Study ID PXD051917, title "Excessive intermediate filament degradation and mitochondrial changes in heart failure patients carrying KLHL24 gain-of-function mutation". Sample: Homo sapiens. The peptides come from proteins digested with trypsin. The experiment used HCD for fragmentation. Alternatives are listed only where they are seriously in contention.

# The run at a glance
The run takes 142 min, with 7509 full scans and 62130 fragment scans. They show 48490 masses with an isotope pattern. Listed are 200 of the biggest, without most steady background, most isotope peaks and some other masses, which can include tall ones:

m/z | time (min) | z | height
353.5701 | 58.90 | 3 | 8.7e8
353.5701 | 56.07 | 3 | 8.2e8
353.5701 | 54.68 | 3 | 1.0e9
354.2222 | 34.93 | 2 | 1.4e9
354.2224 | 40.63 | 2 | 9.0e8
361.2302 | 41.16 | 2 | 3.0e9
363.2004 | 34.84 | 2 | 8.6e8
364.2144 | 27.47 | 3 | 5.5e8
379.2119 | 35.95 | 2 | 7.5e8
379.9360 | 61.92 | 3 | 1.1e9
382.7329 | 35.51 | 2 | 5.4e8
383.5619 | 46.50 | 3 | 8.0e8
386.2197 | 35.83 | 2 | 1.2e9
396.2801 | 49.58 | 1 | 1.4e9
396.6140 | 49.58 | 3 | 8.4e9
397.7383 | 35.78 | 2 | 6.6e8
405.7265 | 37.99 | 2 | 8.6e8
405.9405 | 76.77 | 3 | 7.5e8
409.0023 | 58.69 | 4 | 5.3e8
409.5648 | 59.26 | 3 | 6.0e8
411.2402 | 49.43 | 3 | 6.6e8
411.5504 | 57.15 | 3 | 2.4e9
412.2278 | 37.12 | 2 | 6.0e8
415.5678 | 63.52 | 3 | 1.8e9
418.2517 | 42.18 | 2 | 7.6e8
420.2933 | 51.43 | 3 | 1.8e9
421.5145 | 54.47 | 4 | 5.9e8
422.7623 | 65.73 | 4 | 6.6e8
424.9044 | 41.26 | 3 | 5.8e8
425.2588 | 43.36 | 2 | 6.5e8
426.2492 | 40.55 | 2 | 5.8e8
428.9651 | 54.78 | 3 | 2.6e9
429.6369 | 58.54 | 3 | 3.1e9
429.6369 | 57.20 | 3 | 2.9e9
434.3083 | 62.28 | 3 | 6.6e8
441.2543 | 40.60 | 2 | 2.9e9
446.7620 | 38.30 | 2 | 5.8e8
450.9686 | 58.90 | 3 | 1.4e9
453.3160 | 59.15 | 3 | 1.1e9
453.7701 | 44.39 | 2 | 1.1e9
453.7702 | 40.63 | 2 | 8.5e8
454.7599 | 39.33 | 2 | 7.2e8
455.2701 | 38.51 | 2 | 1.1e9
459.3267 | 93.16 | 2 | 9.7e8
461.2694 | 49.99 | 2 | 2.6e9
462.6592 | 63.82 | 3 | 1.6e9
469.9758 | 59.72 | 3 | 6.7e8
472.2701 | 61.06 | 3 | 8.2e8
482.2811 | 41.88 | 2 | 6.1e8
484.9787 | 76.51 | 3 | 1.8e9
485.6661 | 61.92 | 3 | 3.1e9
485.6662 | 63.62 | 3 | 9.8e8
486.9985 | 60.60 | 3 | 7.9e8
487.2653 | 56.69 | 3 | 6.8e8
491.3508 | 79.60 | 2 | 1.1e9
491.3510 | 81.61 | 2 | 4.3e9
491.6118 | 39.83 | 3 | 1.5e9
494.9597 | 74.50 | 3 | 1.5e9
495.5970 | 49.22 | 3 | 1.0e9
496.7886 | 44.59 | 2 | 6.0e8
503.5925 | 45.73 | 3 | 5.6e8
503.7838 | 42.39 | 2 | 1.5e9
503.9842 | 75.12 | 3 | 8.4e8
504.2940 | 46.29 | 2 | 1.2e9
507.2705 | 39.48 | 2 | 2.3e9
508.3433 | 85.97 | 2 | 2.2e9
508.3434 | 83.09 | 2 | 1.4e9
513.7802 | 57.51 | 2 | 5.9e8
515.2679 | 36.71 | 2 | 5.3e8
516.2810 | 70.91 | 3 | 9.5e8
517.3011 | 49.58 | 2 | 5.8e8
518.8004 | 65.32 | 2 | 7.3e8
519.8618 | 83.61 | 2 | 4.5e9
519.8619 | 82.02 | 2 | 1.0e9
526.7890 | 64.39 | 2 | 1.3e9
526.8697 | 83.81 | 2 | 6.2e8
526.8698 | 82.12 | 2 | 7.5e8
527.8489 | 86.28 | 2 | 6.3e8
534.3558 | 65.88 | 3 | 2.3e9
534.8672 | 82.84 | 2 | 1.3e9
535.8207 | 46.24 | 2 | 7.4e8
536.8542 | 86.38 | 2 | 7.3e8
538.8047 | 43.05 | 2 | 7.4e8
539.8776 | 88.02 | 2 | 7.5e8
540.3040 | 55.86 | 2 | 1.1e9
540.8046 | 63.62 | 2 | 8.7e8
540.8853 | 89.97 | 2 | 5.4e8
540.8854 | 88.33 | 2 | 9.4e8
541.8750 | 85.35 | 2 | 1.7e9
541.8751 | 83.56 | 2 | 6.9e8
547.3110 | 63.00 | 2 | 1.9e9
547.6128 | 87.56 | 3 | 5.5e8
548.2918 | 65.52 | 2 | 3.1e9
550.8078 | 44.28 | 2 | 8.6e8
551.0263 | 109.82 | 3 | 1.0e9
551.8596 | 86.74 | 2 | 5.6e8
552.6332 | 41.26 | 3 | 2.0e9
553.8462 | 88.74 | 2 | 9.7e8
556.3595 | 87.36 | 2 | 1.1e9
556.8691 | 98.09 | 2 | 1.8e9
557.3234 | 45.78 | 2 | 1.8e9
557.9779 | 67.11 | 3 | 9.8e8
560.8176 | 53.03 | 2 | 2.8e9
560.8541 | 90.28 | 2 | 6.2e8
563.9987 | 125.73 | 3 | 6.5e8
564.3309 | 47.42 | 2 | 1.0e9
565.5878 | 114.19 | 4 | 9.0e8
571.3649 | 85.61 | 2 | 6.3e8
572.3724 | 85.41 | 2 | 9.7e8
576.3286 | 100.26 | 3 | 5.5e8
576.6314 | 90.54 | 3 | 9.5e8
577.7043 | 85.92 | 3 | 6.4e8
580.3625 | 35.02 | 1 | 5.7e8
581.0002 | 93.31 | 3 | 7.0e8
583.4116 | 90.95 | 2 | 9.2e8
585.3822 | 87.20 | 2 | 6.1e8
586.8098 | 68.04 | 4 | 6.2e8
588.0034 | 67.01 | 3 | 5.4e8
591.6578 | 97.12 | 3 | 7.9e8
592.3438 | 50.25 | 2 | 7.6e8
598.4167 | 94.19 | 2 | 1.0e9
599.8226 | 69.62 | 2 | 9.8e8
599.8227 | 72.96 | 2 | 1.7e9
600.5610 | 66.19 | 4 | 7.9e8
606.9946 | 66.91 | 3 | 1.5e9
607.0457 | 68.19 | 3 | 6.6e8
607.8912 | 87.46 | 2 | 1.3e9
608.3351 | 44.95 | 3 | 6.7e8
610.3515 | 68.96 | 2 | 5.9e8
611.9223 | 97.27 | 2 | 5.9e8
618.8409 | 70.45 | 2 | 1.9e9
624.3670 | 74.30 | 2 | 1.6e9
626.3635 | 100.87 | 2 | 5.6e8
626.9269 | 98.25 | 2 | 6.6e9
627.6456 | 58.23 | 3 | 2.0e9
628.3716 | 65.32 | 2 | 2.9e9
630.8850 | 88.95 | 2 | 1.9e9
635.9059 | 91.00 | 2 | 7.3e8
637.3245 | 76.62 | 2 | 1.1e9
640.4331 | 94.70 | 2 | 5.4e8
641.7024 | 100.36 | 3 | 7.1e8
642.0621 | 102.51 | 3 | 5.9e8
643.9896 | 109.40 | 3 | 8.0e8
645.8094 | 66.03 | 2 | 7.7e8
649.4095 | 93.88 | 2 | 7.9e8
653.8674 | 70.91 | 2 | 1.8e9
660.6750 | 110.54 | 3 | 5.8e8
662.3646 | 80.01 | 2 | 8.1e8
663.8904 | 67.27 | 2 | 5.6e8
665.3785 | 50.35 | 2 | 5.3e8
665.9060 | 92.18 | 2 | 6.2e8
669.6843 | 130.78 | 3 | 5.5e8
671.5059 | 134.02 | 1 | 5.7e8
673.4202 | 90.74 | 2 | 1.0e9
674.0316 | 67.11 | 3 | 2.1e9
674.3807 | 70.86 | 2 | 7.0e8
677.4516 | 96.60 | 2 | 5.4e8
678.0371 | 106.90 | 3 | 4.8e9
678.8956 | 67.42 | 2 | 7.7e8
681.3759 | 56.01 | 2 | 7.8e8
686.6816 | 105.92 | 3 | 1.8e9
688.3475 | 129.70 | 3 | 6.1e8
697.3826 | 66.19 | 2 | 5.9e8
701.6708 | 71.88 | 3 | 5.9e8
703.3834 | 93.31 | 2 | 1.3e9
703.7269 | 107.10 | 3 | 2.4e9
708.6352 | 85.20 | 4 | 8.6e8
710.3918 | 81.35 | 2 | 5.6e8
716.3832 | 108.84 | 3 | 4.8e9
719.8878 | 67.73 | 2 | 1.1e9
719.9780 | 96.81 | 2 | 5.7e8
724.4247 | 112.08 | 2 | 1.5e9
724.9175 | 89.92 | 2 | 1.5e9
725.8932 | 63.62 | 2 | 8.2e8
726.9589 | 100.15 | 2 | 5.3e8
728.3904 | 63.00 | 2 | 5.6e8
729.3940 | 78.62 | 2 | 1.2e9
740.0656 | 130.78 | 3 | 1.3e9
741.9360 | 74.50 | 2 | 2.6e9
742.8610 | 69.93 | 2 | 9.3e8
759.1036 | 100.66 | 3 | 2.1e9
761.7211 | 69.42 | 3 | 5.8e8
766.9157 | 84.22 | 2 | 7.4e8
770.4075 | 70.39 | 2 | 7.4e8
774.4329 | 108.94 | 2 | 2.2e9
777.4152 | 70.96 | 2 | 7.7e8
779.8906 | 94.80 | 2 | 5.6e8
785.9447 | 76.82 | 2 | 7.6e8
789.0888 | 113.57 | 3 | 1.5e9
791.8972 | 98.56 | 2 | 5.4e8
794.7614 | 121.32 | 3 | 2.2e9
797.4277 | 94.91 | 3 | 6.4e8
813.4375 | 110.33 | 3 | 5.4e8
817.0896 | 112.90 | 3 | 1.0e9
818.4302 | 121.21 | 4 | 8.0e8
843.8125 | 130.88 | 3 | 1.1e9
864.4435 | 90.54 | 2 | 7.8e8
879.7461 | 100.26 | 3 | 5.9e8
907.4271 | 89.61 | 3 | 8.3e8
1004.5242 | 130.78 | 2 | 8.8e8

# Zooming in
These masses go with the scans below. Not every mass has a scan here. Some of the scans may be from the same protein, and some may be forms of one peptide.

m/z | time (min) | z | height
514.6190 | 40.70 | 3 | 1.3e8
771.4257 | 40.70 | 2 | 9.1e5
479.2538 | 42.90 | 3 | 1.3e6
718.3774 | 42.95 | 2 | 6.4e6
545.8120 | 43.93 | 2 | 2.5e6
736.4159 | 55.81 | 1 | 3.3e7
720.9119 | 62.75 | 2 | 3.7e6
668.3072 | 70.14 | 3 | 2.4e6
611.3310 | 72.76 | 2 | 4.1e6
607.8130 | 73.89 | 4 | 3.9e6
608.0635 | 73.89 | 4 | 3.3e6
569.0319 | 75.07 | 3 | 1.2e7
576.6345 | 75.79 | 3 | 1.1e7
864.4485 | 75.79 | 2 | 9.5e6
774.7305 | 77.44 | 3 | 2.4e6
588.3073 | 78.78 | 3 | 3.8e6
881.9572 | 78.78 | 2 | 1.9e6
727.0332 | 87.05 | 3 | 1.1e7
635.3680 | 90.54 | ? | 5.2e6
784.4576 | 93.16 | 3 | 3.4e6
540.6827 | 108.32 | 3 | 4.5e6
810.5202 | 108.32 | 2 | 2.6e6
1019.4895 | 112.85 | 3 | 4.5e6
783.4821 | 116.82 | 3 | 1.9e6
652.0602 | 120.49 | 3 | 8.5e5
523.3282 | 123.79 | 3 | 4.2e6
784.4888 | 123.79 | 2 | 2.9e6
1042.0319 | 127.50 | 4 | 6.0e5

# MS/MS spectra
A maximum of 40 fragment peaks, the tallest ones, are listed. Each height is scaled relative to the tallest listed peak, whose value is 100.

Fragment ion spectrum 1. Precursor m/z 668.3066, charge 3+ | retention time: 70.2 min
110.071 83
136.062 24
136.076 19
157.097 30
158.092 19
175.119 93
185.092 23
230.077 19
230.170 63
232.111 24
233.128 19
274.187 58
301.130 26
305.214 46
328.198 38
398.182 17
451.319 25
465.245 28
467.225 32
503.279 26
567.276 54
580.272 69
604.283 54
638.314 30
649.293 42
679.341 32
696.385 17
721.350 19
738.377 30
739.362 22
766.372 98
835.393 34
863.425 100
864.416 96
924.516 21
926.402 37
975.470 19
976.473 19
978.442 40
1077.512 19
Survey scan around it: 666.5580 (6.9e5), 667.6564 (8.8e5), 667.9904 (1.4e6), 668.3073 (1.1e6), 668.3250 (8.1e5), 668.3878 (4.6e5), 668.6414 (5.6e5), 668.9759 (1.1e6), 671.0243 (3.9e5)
Candidate: [+304.2071]-C[+57.0215]DSVC[+57.0215]VNPYHYER
Assignment confidence: 99%
Source protein: Mothers against decapentaplegic homolog 4 (SMAD4, Q13485)
Peak identities: 110.07 (H immonium), 136.08 (Y immonium), 158.09 (y1-NH3), 175.12 (y1), 301.13 (int YH), 305.21 (tag ion), 398.18 (int PYH), 465.25 (b1), 467.23 (y3), 580.27 (b2), 604.28 (y4), 649.29 (b3-H2O), 738.38 (a4), 766.37 (b4), 926.40 (b5), 978.44 (y7), 1077.51 (y8)

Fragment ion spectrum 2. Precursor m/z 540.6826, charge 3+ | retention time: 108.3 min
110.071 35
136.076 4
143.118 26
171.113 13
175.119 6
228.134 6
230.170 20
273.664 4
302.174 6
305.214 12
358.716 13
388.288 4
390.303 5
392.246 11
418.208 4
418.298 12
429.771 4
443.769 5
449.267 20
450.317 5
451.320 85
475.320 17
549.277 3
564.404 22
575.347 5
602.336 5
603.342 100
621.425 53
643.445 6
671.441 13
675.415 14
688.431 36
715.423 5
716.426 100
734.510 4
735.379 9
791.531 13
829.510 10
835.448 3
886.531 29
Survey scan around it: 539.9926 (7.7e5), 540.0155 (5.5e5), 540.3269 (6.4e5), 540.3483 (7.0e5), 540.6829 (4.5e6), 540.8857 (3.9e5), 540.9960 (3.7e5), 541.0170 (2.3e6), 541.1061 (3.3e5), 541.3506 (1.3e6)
Candidate: [+304.2071]-SGPGLIGLGIK[+304.2071]
Assignment confidence: 99%
Source protein: Superkiller complex protein 3 (SKIC3, Q6PGP7)
Peak identities: 143.12 (int GL-CO), 171.11 (int GL), 228.13 (int GLG), 305.21 (tag ion), 392.25 (b1), 449.27 (b2), 451.32 (y1), 564.40 (y2), 575.35 (a4), 603.34 (b4), 621.43 (y3), 688.43 (a5), 716.43 (b5), 734.51 (y4), 791.53 (y5), 829.51 (b6), 886.53 (b7)

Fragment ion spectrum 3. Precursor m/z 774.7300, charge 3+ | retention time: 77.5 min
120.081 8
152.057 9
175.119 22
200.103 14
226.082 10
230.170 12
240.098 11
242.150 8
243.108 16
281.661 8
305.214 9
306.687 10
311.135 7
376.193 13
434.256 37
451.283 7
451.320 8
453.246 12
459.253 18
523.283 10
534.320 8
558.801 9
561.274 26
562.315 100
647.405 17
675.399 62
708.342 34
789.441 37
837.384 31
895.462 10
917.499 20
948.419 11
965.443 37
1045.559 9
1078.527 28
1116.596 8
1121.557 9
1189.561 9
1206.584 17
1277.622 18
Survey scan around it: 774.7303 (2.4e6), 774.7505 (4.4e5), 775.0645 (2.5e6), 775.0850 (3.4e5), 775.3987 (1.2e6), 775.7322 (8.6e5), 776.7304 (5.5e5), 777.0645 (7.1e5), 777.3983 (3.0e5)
Candidate: [+304.2071]-EQINQQAQLQEFGQSNR
Assignment confidence: 99%
Source protein: Ubiquitin carboxyl-terminal hydrolase 34 (USP34, Q70CQ2)
Peak identities: 120.08 (F immonium), 175.12 (y1), 200.10 (int QA), 242.15 (int QI), 243.11 (int NQ), 305.21 (tag ion), 376.19 (y3), 434.26 (b1), 534.32 (a2), 561.27 (y5), 562.32 (b2), 647.41 (a3), 675.40 (b3), 708.34 (y6), 789.44 (b4), 837.38 (y7), 917.50 (b5), 948.42 (y8-NH3), 965.44 (y8), 1045.56 (b6), 1078.53 (y9), 1116.60 (b7), 1189.56 (y10-NH3), 1206.58 (y10), 1277.62 (y11)

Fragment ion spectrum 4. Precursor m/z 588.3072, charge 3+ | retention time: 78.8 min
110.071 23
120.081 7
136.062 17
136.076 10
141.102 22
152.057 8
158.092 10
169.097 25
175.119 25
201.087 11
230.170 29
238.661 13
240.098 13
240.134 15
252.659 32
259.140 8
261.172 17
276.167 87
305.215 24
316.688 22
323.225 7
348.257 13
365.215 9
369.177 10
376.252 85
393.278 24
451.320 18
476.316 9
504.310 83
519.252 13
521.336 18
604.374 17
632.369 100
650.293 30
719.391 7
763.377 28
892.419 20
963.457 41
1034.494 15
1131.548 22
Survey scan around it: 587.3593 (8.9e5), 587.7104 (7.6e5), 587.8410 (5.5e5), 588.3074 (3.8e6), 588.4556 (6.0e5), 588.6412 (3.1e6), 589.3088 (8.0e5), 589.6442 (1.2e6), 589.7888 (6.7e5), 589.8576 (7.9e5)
Candidate: [+304.2071]-AQQPAAELMQDTR
Assignment confidence: 99%
Source protein: Tripartite motif-containing protein 26 (TRIM26, Q12899)
Peak identities: 141.10 (int PA-CO), 158.09 (y1-NH3), 169.10 (int PA), 175.12 (y1), 201.09 (int AE), 240.13 (int PAA), 259.14 (y2-NH3), 276.17 (y2), 305.22 (tag ion), 348.26 (a1), 369.18 (int PAAE), 376.25 (b1), 476.32 (a2), 504.31 (b2), 519.25 (y4), 604.37 (a3), 632.37 (b3), 650.29 (y5), 763.38 (y6), 892.42 (y7), 963.46 (y8), 1034.49 (y9), 1131.55 (y10)

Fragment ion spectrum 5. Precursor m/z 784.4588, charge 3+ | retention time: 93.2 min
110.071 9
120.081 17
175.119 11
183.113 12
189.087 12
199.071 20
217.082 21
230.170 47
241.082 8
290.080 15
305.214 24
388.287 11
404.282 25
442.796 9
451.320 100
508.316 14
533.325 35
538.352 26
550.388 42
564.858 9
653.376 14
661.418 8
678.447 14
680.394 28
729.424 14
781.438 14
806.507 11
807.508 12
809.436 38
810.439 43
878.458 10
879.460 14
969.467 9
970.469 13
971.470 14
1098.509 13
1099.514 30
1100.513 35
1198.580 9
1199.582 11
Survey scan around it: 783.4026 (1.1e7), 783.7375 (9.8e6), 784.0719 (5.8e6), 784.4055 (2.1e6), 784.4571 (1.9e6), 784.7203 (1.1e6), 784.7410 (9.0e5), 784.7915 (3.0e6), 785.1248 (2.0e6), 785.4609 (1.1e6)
Candidate: [+304.2071]-K[+304.2071]FMITGGNLQDSK[+304.2071]
Assignment confidence: 99%
Source protein: Deoxyribonuclease TATDN1 (TATDN1, Q6P1N9)
Peak identities: 120.08 (F immonium), 305.21 (tag ion), 442.80 (b2++), 451.32 (y1), 508.32 (b3++), 538.35 (y2), 564.86 (b4++), 653.38 (y3), 729.42 (b8++), 781.44 (y4)
Another precursor seems to contribute: [+304.2071]-VEFEC[+57.0215]EVSEEGAQVK[+304.2071] (3+), giving 533.33 (b2), 550.39 (y2), 678.45 (y3), 680.39 (b3), 806.51 (y5), 809.44 (b4), 969.47 (b5), 1098.51 (b6)

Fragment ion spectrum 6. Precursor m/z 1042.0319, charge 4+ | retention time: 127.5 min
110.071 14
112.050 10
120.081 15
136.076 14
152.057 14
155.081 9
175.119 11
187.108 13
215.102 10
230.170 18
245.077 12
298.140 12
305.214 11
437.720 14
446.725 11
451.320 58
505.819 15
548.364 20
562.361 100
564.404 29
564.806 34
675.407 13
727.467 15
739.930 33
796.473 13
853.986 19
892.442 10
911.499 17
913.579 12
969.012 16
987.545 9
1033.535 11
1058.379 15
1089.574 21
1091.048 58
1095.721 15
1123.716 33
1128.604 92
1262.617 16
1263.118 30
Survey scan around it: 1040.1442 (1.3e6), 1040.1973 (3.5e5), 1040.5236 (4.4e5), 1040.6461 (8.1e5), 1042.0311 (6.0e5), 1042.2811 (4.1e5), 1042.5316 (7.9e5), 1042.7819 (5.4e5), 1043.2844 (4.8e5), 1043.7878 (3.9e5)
Candidate: [+304.2071]-IRPEIPIPEELDDDEDVEDVDLSVPGSC[+57.0215]YLK[+304.2071]
Assignment confidence: 99%
Source protein: Focadhesin (FOCAD, Q5VW36)
Peak identities: 136.08 (Y immonium), 155.08 (int PG), 187.11 (int SV), 215.10 (int DV), 245.08 (int DE), 305.21 (tag ion), 451.32 (y1), 505.82 (b6++), 562.36 (b7++), 564.40 (y2), 564.81 (y7++), 675.41 (b9++), 727.47 (y3), 739.93 (b10++), 796.47 (b11++), 853.99 (b12++), 911.50 (b13++), 913.58 (b5), 969.01 (b14++), 1033.54 (b15++), 1091.05 (b16++), 1095.72 (a7), 1123.72 (b7), 1128.60 (y7), 1262.62 (b19++), 1263.12 (b19++ isotope)

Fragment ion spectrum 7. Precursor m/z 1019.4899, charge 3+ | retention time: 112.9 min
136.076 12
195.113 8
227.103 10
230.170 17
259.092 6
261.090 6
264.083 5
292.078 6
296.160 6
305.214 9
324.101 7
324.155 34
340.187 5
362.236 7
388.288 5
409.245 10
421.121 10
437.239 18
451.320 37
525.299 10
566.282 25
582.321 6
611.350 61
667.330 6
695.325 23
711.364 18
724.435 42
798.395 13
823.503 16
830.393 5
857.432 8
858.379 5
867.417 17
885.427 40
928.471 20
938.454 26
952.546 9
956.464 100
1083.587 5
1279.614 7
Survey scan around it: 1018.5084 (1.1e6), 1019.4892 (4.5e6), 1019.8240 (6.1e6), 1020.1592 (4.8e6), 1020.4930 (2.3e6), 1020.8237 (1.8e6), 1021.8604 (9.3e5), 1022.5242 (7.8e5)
Candidate: [+304.2071]-GYGESSAPPEIEEYC[+57.0215]MEVLC[+57.0215]K[+304.2071]
Assignment confidence: 99%
Source protein: Bifunctional epoxide hydrolase 2 (EPHX2, P34913)
Peak identities: 136.08 (Y immonium), 195.11 (int PP), 227.10 (int PE), 259.09 (int EE), 261.09 (int ME), 264.08 (int C[+57.0215]M-CO), 292.08 (int C[+57.0215]M), 305.21 (tag ion), 324.10 (int YC[+57.0215]), 324.16 (int PPE), 340.19 (int PEI), 362.24 (b1), 421.12 (int C[+57.0215]ME), 437.24 (int PPEI), 451.32 (y1), 525.30 (b2), 566.28 (int PPEIE), 582.32 (b3), 611.35 (y2), 695.33 (y8-NH3++), 711.36 (b4), 724.44 (y3), 798.40 (b5), 823.50 (y4), 857.43 (a6), 867.42 (b6-H2O), 885.43 (b6), 928.47 (a7), 938.45 (b7-H2O), 952.55 (y5), 956.46 (b7), 1083.59 (y6), 1279.61 (b10)

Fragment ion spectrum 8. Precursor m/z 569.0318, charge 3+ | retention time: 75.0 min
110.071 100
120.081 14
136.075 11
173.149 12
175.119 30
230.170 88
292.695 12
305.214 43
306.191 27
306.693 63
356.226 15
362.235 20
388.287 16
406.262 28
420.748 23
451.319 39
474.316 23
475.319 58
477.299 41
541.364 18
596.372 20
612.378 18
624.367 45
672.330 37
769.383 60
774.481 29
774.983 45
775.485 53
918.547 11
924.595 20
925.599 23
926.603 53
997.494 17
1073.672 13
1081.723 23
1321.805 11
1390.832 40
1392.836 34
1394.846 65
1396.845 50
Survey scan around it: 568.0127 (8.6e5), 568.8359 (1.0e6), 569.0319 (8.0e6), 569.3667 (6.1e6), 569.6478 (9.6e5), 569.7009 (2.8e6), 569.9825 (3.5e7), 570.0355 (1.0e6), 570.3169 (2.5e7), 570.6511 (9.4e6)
Candidate: [+304.2071]-TAFPTK[+304.2071]K[+304.2071]
Assignment confidence: 95%
Source protein: Deoxyribonuclease TATDN1 (TATDN1, Q6P1N9)
Peak identities: 120.08 (F immonium), 305.21 (tag ion), 406.26 (b1), 451.32 (y1), 477.30 (b2), 541.36 (y4++), 596.37 (a3), 624.37 (b3), 1081.72 (y4)
Another precursor seems to contribute: [+304.2071]-GIHVEVPPAEAER (3+), giving 175.12 (y1), 475.32 (b2), 612.38 (b3), 672.33 (y6), 769.38 (y7), 997.49 (y9)

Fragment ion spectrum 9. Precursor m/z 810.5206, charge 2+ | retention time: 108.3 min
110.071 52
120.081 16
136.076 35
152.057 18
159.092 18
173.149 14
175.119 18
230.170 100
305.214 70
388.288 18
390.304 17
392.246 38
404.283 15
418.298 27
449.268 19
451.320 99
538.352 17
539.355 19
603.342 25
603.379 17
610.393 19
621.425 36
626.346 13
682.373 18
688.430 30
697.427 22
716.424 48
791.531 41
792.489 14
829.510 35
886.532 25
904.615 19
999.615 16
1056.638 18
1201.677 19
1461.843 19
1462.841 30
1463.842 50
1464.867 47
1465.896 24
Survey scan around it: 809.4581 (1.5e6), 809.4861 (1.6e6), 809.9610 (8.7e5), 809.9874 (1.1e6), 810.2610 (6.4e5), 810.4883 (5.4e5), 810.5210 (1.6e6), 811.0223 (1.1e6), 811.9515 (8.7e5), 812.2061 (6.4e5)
The same neutral mass as scan 2, in a different charge state and at about the same time. The peaks in common include that scan's b2, b4, b5, b6, b7, y1, y3 and y5.
Candidate: [+304.2071]-SGPGLIGLGIK[+304.2071]
Assignment confidence: 99%
Source protein: Superkiller complex protein 3 (SKIC3, Q6PGP7)
Peak identities: 305.21 (tag ion), 392.25 (b1), 449.27 (b2), 451.32 (y1), 603.34 (b4), 621.43 (y3), 688.43 (a5), 716.42 (b5), 791.53 (y5), 829.51 (b6), 886.53 (b7), 904.62 (y6), 999.62 (b8), 1056.64 (b9)

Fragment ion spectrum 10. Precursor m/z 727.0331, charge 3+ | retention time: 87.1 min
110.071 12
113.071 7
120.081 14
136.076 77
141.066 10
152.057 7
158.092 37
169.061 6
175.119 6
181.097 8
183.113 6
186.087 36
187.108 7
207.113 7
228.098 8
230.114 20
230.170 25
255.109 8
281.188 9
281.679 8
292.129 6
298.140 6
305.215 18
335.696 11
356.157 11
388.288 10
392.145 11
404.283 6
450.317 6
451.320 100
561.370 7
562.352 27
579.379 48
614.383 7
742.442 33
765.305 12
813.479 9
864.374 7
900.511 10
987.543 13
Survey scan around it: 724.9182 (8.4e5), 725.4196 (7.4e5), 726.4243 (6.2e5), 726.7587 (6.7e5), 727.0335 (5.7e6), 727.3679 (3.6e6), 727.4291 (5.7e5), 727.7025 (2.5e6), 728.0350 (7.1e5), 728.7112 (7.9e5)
Candidate: NASTFEDVTQVSSAYQK[+304.2071]
Assignment confidence: 99%
Source protein: Src substrate cortactin (CTTN, Q14247)
Peak identities: 120.08 (F immonium), 136.08 (Y immonium), 158.09 (a2), 169.06 (b2-NH3), 186.09 (b2), 187.11 (int VS), 230.11 (int TQ), 255.11 (b3-H2O), 281.68 (y2-NH3++), 292.13 (int YQ), 305.22 (tag ion), 356.16 (b4-H2O), 392.15 (int FED), 451.32 (y1), 561.37 (y2-H2O), 562.35 (y2-NH3), 579.38 (y2), 742.44 (y3), 765.31 (b7), 813.48 (y4), 864.37 (b8), 900.51 (y5), 987.54 (y6)

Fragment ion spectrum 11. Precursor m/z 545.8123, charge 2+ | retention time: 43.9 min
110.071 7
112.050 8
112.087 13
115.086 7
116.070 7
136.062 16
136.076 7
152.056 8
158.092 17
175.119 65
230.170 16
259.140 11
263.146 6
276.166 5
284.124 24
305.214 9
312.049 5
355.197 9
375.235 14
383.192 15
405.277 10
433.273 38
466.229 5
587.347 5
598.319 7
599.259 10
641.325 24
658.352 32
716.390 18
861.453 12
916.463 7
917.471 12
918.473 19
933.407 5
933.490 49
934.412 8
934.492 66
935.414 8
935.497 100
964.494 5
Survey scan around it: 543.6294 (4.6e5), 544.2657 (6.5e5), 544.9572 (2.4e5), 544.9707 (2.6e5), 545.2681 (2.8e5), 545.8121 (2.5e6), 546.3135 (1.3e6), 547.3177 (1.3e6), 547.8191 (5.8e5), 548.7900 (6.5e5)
Candidate: [+304.2071]-QPGEVTR
Assignment confidence: 95%
Source protein: Tripartite motif-containing protein 26 (TRIM26, Q12899)
Peak identities: 112.09 (R-NH3 immonium), 158.09 (y1-NH3), 175.12 (y1), 259.14 (y2-NH3), 276.17 (y2), 284.12 (int PGE), 305.21 (tag ion), 375.24 (y3), 383.19 (int PGEV), 405.28 (a1), 433.27 (b1), 587.35 (b3), 641.33 (y6-NH3), 658.35 (y6), 716.39 (b4)

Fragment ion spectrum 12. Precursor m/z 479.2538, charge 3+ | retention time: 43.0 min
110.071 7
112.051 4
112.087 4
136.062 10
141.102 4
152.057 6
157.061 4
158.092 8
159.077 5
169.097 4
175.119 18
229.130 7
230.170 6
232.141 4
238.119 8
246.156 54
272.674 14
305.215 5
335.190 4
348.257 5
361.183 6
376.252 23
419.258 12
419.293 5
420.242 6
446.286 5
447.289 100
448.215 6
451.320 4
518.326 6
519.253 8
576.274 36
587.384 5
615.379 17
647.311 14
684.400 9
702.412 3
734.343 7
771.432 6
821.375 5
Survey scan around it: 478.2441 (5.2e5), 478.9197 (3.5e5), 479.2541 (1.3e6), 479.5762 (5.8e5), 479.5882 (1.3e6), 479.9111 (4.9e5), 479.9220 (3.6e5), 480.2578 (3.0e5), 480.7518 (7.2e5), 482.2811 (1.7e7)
Candidate: [+304.2071]-AAPASSAGASDAR
Assignment confidence: 99%
Source protein: Lysophosphatidylcholine acyltransferase 1 (LPCAT1, Q8NF37)
Peak identities: 112.09 (R-NH3 immonium), 141.10 (int AP-CO), 158.09 (y1-NH3), 159.08 (int AS), 169.10 (int AP), 175.12 (y1), 229.13 (y2-NH3), 246.16 (y2), 305.22 (tag ion), 348.26 (a1), 361.18 (y3), 376.25 (b1), 419.29 (a2), 447.29 (b2), 448.22 (y4), 519.25 (y5), 576.27 (y6), 587.38 (a4), 615.38 (b4), 647.31 (y7), 684.40 (b5-H2O), 702.41 (b5), 734.34 (y8), 771.43 (b6-H2O), 821.38 (y9)

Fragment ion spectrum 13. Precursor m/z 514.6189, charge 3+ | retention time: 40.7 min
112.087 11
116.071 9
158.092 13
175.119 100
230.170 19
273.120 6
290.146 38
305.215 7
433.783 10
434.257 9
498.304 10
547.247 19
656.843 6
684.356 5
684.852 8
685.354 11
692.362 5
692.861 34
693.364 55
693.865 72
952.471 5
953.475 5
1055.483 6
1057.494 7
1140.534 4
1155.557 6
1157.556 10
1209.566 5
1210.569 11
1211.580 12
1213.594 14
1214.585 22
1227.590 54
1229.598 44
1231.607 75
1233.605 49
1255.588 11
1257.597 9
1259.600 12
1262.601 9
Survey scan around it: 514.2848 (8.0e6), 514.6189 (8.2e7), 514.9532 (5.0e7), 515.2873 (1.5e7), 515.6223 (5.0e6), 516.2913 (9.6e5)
Candidate: [+304.2071]-EK[+304.2071]EQEDR
Assignment confidence: 99%
Source protein: Src substrate cortactin (CTTN, Q14247)
Peak identities: 112.09 (R-NH3 immonium), 158.09 (y1-NH3), 175.12 (y1), 273.12 (y2-NH3), 290.15 (y2), 305.22 (tag ion), 433.78 (b2++), 434.26 (b1), 498.30 (b3++), 547.25 (y4)

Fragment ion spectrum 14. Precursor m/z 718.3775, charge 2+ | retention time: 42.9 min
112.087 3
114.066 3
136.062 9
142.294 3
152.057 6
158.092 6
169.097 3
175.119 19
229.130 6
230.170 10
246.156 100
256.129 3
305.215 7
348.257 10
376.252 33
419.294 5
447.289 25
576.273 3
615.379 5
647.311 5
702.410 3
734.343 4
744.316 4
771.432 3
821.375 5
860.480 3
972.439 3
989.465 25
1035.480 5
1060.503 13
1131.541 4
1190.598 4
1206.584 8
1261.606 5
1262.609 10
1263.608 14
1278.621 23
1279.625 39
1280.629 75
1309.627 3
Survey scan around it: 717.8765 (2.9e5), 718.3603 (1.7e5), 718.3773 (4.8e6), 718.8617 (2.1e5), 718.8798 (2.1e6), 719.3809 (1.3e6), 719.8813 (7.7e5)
The same neutral mass as scan 12, at another charge and at about the same time. Recurring here: scan 12's b4, b5, y1, y2, y6, y7, y8 and y9.
Candidate: [+304.2071]-AAPASSAGASDAR
Assignment confidence: 99%
Source protein: Lysophosphatidylcholine acyltransferase 1 (LPCAT1, Q8NF37)
Peak identities: 112.09 (R-NH3 immonium), 158.09 (y1-NH3), 169.10 (int AP), 175.12 (y1), 229.13 (y2-NH3), 246.16 (y2), 256.13 (int PAS), 305.22 (tag ion), 348.26 (a1), 376.25 (b1), 419.29 (a2), 447.29 (b2), 576.27 (y6), 615.38 (b4), 647.31 (y7), 702.41 (b5), 734.34 (y8), 771.43 (b6-H2O), 821.38 (y9), 860.48 (b7), 972.44 (y11-NH3), 989.47 (y11), 1060.50 (y12), 1190.60 (b11)

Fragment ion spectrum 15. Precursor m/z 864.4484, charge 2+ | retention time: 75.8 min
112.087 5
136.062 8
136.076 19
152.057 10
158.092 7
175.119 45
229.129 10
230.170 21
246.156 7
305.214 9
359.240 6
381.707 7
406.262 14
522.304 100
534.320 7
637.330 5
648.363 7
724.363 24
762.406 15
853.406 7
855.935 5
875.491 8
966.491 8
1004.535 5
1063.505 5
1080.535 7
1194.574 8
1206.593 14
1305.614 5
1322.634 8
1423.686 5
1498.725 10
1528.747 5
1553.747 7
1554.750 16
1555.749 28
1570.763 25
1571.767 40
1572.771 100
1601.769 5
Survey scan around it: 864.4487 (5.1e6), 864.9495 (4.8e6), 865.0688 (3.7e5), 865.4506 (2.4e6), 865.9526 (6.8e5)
Candidate: [+304.2071]-TQNNLESDYLAR
Assignment confidence: 99%
Source protein: Uncharacterized protein FLJ45252 (Q6ZSR9)
Peak identities: 112.09 (R-NH3 immonium), 136.08 (Y immonium), 158.09 (y1-NH3), 175.12 (y1), 229.13 (y2-NH3), 246.16 (y2), 305.21 (tag ion), 359.24 (y3), 406.26 (b1), 522.30 (y4), 534.32 (b2), 637.33 (y5), 648.36 (b3), 724.36 (y6), 762.41 (b4), 853.41 (y7), 855.94 (parent-NH3++), 875.49 (b5), 966.49 (y8), 1004.54 (b6), 1063.51 (y9-NH3), 1080.54 (y9), 1194.57 (y10), 1206.59 (b8), 1305.61 (y11-NH3), 1322.63 (y11)

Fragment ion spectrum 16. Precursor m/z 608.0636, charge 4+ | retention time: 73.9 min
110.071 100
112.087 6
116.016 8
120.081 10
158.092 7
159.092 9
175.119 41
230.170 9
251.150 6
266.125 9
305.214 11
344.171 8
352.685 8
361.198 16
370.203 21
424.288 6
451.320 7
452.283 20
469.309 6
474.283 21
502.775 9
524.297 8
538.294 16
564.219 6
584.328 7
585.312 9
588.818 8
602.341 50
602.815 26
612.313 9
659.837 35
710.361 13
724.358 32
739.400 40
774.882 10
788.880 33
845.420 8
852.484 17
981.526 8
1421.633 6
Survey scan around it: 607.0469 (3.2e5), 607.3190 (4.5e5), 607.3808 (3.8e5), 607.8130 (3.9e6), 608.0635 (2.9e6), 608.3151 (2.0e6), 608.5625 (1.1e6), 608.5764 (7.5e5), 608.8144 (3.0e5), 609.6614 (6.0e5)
Candidate: [+304.2071]-TRQEQGAENEELHQLWR selected as M+1
Assignment confidence: 99%
Source protein: Superkiller complex protein 3 (SKIC3, Q6PGP7)
Peak identities: 110.07 (H immonium), 112.09 (R-NH3 immonium), 158.09 (y1-NH3), 159.09 (W immonium), 175.12 (y1), 251.15 (int LH), 266.13 (int HQ), 305.21 (tag ion), 344.17 (y2-NH3), 361.20 (y2), 370.20 (y5++), 474.28 (y3), 502.78 (b6++), 538.29 (b7++), 584.33 (y4-H2O), 585.31 (y4-NH3), 602.34 (y4), 602.82 (b8++), 659.84 (b9++), 724.36 (b10++), 739.40 (y5), 788.88 (b11++), 845.42 (b12++), 852.48 (y6), 981.53 (y7)

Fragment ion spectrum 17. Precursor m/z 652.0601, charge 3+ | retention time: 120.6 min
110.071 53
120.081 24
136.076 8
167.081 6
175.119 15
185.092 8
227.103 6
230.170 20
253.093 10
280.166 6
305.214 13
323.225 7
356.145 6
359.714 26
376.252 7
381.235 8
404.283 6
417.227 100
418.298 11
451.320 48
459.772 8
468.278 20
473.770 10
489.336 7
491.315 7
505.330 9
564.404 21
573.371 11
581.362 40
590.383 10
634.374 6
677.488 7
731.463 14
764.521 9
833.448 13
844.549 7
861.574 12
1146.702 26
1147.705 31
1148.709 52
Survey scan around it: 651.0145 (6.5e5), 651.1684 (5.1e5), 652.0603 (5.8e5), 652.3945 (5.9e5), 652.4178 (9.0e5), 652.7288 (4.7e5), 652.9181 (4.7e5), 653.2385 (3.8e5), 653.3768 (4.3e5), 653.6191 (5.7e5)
Candidate: [+304.2071]-YIHDLFPSLIK[+304.2071]
Assignment confidence: 99%
Source protein: Ubiquitin carboxyl-terminal hydrolase 34 (USP34, Q70CQ2)
Peak identities: 110.07 (H immonium), 120.08 (F immonium), 136.08 (Y immonium), 167.08 (int PS-H2O), 185.09 (int PS), 253.09 (int HD), 305.21 (tag ion), 359.71 (b3++), 417.23 (b4++), 451.32 (y1), 468.28 (b1), 473.77 (b5++), 564.40 (y2), 581.36 (b2), 677.49 (y3), 764.52 (y4), 833.45 (b4), 844.55 (y5-NH3), 861.57 (y5)

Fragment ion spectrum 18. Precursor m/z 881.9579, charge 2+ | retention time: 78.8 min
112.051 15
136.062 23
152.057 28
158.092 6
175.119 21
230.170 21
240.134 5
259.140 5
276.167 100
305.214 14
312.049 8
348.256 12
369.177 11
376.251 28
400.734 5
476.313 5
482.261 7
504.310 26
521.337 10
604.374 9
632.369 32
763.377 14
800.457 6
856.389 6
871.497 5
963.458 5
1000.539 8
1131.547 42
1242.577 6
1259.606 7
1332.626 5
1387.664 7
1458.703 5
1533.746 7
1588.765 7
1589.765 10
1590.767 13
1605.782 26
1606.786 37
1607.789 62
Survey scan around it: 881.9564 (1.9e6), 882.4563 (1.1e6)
The same neutral mass as scan 4, in a different charge state and at about the same time. The peaks in common include that scan's b1, b2, b3, y1, y2, y6, y8 and y10.
Candidate: [+304.2071]-AQQPAAELMQDTR
Assignment confidence: 99%
Source protein: Tripartite motif-containing protein 26 (TRIM26, Q12899)
Peak identities: 158.09 (y1-NH3), 175.12 (y1), 240.13 (int PAA), 259.14 (y2-NH3), 276.17 (y2), 305.21 (tag ion), 348.26 (a1), 369.18 (int PAAE), 376.25 (b1), 476.31 (a2), 482.26 (int PAAEL), 504.31 (b2), 604.37 (a3), 632.37 (b3), 763.38 (y6), 800.46 (b5), 871.50 (b6), 963.46 (y8), 1000.54 (b7), 1131.55 (y10), 1242.58 (y11-NH3), 1259.61 (y11), 1387.66 (y12)

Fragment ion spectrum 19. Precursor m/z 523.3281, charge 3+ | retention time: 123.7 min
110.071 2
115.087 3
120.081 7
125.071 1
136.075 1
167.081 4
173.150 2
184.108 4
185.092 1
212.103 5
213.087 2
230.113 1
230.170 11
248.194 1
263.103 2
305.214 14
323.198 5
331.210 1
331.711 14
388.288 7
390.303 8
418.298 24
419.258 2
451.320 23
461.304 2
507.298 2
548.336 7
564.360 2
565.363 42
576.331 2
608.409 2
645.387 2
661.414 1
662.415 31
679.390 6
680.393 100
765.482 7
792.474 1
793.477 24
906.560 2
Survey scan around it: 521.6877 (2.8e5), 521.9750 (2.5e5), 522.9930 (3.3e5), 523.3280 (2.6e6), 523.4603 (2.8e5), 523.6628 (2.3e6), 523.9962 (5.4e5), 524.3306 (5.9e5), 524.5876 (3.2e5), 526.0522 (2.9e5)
Candidate: [+304.2071]-IFDLLPNK[+304.2071]
Assignment confidence: 99%
Source protein: Focadhesin (FOCAD, Q5VW36)
Peak identities: 120.08 (F immonium), 184.11 (int PN-CO), 212.10 (int PN), 263.10 (int FD), 305.21 (tag ion), 323.20 (y3-NH3++), 331.71 (y3++), 390.30 (a1), 418.30 (b1), 451.32 (y1), 548.34 (y2-NH3), 565.36 (b2), 645.39 (y3-NH3), 662.42 (y3), 680.39 (b3), 765.48 (a4), 793.48 (b4), 906.56 (b5)

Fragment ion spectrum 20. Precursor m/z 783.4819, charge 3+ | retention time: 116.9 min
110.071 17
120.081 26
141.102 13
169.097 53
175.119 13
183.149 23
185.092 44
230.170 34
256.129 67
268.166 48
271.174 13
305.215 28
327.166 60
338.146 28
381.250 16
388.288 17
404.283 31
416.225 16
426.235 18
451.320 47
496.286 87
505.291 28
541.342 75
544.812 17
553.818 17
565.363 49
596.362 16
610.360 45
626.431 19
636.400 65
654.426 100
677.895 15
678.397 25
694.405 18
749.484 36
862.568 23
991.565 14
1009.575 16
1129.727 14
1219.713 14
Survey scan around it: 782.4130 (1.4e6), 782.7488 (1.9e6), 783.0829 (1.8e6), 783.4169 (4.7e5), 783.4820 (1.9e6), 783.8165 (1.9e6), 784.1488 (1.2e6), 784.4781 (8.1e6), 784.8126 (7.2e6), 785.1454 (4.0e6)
Candidate: [+304.2071]-VHLPNGSPIPAVLLANK[+304.2071]
Assignment confidence: 99%
Source protein: Ras-related protein Rab-32 (RAB32, Q13637)
Peak identities: 110.07 (H immonium), 141.10 (int PA-CO), 169.10 (int PA), 185.09 (int SP), 268.17 (int PAV), 271.17 (b2++), 305.22 (tag ion), 381.25 (int IPAV), 404.28 (b1), 451.32 (y1), 496.29 (b7-H2O++), 505.29 (b7++), 541.34 (b2), 544.81 (b8-H2O++), 553.82 (b8++), 565.36 (y2), 610.36 (b9++), 626.43 (a3), 636.40 (y3), 654.43 (b3), 694.41 (b11++), 749.48 (y4), 862.57 (y5), 991.57 (b7-H2O), 1009.58 (b7), 1129.73 (y8), 1219.71 (b9)

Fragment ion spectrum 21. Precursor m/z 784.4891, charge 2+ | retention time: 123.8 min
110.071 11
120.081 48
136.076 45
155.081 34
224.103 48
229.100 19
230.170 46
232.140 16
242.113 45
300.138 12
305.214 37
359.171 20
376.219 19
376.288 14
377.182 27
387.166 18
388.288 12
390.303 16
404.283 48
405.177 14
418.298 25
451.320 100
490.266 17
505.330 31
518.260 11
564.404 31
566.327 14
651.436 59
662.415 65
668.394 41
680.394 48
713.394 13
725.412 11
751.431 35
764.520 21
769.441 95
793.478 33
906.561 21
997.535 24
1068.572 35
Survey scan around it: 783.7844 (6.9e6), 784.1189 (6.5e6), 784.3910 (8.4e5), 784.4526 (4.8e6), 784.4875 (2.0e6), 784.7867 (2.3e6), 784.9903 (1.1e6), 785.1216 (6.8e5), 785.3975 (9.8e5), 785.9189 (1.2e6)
The same neutral mass as scan 19, at another charge and at about the same time. Shared peaks include that scan's b1, b3, b4, b5, y1 and y3.
Candidate: [+304.2071]-IFDLLPNK[+304.2071]
Assignment confidence: 98%
Source protein: Focadhesin (FOCAD, Q5VW36)
Peak identities: 120.08 (F immonium), 305.21 (tag ion), 390.30 (a1), 418.30 (b1), 451.32 (y1), 662.42 (y3), 680.39 (b3), 793.48 (b4), 906.56 (b5)
Another precursor seems to contribute: [+304.2071]-VTYTPMAPGSYLISIK[+304.2071] (3+), giving 505.33 (b2), 564.40 (y2), 651.44 (y3), 668.39 (b3), 764.52 (y4), 769.44 (b4), 997.54 (b6), 1068.57 (b7)

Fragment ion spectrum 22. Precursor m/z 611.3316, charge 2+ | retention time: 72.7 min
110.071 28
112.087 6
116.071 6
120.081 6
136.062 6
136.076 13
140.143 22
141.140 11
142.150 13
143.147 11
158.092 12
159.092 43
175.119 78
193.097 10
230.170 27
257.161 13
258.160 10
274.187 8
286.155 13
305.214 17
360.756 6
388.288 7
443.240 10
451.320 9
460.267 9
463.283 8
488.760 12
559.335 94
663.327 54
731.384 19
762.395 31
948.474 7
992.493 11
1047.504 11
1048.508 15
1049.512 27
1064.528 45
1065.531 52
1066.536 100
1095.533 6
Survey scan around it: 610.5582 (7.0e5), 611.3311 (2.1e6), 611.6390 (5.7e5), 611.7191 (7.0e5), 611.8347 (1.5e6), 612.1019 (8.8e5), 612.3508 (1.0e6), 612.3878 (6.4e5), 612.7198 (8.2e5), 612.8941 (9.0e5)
Candidate: [+304.2071]-GEGDVWVR
Assignment confidence: 99%
Source protein: Mothers against decapentaplegic homolog 4 (SMAD4, Q13485)
Peak identities: 112.09 (R-NH3 immonium), 158.09 (y1-NH3), 159.09 (W immonium), 175.12 (y1), 257.16 (y2-NH3), 258.16 (int VW-CO), 274.19 (y2), 286.16 (int VW), 305.21 (tag ion), 443.24 (y3-NH3), 460.27 (y3), 463.28 (a2), 559.34 (y4), 663.33 (b4), 731.38 (y6), 762.40 (b5), 948.47 (b6)

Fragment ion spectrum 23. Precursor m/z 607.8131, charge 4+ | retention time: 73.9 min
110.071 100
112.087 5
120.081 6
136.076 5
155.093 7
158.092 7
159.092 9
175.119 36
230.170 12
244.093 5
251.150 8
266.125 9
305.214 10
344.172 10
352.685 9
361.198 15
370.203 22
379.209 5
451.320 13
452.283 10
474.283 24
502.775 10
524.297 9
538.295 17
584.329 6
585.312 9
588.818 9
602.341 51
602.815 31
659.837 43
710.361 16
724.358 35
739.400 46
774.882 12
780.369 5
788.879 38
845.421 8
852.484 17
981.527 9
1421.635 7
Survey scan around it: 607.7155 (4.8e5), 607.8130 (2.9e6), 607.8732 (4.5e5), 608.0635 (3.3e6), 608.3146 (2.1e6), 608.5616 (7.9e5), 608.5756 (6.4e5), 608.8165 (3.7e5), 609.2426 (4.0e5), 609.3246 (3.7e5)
Candidate: [+304.2071]-TRQEQGAENEELHQLWR
Assignment confidence: 99%
Source protein: Superkiller complex protein 3 (SKIC3, Q6PGP7)
Peak identities: 110.07 (H immonium), 112.09 (R-NH3 immonium), 158.09 (y1-NH3), 159.09 (W immonium), 175.12 (y1), 244.09 (int EN), 251.15 (int LH), 266.13 (int HQ), 305.21 (tag ion), 344.17 (y2-NH3), 361.20 (y2), 370.20 (y5++), 379.21 (int LHQ), 474.28 (y3), 502.78 (b6++), 538.30 (b7++), 584.33 (y4-H2O), 585.31 (y4-NH3), 602.34 (y4), 602.82 (b8++), 659.84 (b9++), 724.36 (b10++), 739.40 (y5), 780.37 (b11-NH3++), 788.88 (b11++), 845.42 (b12++), 852.48 (y6), 981.53 (y7)

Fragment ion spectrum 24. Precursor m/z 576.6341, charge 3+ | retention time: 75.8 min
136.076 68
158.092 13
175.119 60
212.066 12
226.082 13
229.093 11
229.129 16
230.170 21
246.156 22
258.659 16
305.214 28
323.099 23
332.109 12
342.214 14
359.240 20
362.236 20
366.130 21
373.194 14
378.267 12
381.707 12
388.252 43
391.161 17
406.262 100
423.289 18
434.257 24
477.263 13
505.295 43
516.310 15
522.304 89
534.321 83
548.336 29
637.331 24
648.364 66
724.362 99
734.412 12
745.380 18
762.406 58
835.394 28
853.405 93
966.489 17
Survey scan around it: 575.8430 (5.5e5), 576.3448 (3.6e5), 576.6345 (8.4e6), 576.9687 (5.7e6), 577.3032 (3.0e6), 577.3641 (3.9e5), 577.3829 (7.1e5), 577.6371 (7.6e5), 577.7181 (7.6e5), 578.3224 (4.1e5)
The same neutral mass as scan 15, in a different charge state and at about the same time. Shared peaks include that scan's y1, y2, y3, y4, y5, y6, y7 and y8.
Candidate: [+304.2071]-TQNNLESDYLAR
Assignment confidence: 99%
Source protein: Uncharacterized protein FLJ45252 (Q6ZSR9)
Peak identities: 136.08 (Y immonium), 158.09 (y1-NH3), 175.12 (y1), 229.09 (int NN), 229.13 (y2-NH3), 246.16 (y2), 305.21 (tag ion), 332.11 (int ESD), 342.21 (y3-NH3), 359.24 (y3), 366.13 (int SDY), 378.27 (a1), 406.26 (b1), 516.31 (b2-H2O), 522.30 (y4), 534.32 (b2), 637.33 (y5), 648.36 (b3), 724.36 (y6), 734.41 (a4), 745.38 (b4-NH3), 762.41 (b4), 835.39 (y7-H2O), 853.41 (y7), 966.49 (y8)

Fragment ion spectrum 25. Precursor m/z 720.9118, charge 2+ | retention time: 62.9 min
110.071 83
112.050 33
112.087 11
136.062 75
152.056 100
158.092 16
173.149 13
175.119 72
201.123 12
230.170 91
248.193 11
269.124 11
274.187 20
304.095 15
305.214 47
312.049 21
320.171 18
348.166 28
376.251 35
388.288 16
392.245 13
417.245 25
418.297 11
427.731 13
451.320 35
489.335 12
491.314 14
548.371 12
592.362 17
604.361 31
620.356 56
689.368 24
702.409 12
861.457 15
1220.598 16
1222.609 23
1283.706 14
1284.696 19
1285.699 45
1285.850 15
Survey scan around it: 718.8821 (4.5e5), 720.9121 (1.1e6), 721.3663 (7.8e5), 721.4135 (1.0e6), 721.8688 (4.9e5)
Candidate: [+304.2071]-AIDQEEK[+304.2071]
Assignment confidence: 90%
Source protein: Lysophosphatidylcholine acyltransferase 1 (LPCAT1, Q8NF37)
Peak identities: 305.21 (tag ion), 376.25 (b1), 451.32 (y1), 489.34 (b2), 604.36 (b3), 861.46 (b5)

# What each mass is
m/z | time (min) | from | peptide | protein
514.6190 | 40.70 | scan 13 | [+304.2071]-EK[+304.2071]EQEDR | CTTN
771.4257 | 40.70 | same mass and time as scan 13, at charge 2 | [+304.2071]-EK[+304.2071]EQEDR | CTTN
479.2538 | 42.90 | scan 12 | [+304.2071]-AAPASSAGASDAR | LPCAT1
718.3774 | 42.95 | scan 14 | [+304.2071]-AAPASSAGASDAR | LPCAT1
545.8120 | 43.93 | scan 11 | [+304.2071]-QPGEVTR | TRIM26
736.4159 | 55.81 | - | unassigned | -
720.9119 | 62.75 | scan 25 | [+304.2071]-AIDQEEK[+304.2071] | LPCAT1
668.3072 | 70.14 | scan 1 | [+304.2071]-C[+57.0215]DSVC[+57.0215]VNPYHYER | SMAD4
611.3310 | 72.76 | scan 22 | [+304.2071]-GEGDVWVR | SMAD4
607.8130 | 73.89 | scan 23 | [+304.2071]-TRQEQGAENEELHQLWR | SKIC3
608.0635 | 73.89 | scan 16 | [+304.2071]-TRQEQGAENEELHQLWR selected as M+1 | SKIC3
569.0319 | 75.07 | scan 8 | [+304.2071]-TAFPTK[+304.2071]K[+304.2071] | TATDN1
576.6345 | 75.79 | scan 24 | [+304.2071]-TQNNLESDYLAR | Uncharacterized protein FLJ45252 (Q6ZSR9)
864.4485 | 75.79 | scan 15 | [+304.2071]-TQNNLESDYLAR | Uncharacterized protein FLJ45252 (Q6ZSR9)
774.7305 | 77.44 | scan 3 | [+304.2071]-EQINQQAQLQEFGQSNR | USP34
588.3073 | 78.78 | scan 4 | [+304.2071]-AQQPAAELMQDTR | TRIM26
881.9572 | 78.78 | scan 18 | [+304.2071]-AQQPAAELMQDTR | TRIM26
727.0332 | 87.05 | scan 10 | NASTFEDVTQVSSAYQK[+304.2071] | CTTN
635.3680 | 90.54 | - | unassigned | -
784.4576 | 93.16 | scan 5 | [+304.2071]-K[+304.2071]FMITGGNLQDSK[+304.2071] | TATDN1
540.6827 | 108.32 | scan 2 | [+304.2071]-SGPGLIGLGIK[+304.2071] | SKIC3
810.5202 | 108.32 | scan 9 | [+304.2071]-SGPGLIGLGIK[+304.2071] | SKIC3
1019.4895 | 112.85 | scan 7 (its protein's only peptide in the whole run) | [+304.2071]-GYGESSAPPEIEEYC[+57.0215]MEVLC[+57.0215]K[+304.2071] | EPHX2 (rests on one peptide)
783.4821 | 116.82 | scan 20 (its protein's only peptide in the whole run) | [+304.2071]-VHLPNGSPIPAVLLANK[+304.2071] | RAB32 (rests on one peptide)
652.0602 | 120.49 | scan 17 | [+304.2071]-YIHDLFPSLIK[+304.2071] | USP34
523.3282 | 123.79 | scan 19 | [+304.2071]-IFDLLPNK[+304.2071] | FOCAD
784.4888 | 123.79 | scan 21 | [+304.2071]-IFDLLPNK[+304.2071] | FOCAD
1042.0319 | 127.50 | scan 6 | [+304.2071]-IRPEIPIPEELDDDEDVEDVDLSVPGSC[+57.0215]YLK[+304.2071] | FOCAD

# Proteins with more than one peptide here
- Scans 1 and 22: 2 peptides of Mothers against decapentaplegic homolog 4 (SMAD4, Q13485). These scans cover residues 123-135 and 393-400 of its 552 residues.
- Scans 2, 9, 16 and 23: 2 peptides of Superkiller complex protein 3 (SKIC3, Q6PGP7). These scans cover residues 145-161 and 271-281 of its 1564 residues.
- Scans 3 and 17: 2 peptides of Ubiquitin carboxyl-terminal hydrolase 34 (USP34, Q70CQ2). These scans cover residues 424-434 and 1251-1267 of its 3546 residues.
- Scans 4, 11 and 18: 2 peptides of Tripartite motif-containing protein 26 (TRIM26, Q12899). These scans cover residues 88-94 and 246-258 of its 539 residues.
- Scans 5 and 8: 2 peptides of Deoxyribonuclease TATDN1 (TATDN1, Q6P1N9). These scans cover residues 46-58 and 240-246 of its 297 residues.
- Scans 6, 19 and 21: 2 peptides of Focadhesin (FOCAD, Q5VW36). These scans cover residues 731-761 and 1537-1544 of its 1801 residues.
- Scans 10 and 13: 2 peptides of Src substrate cortactin (CTTN, Q14247). These scans cover residues 320-336 and 360-366 of its 550 residues.
- Scans 12, 14 and 25: 2 peptides of Lysophosphatidylcholine acyltransferase 1 (LPCAT1, Q8NF37). These scans cover residues 10-22 and 462-468 of its 534 residues.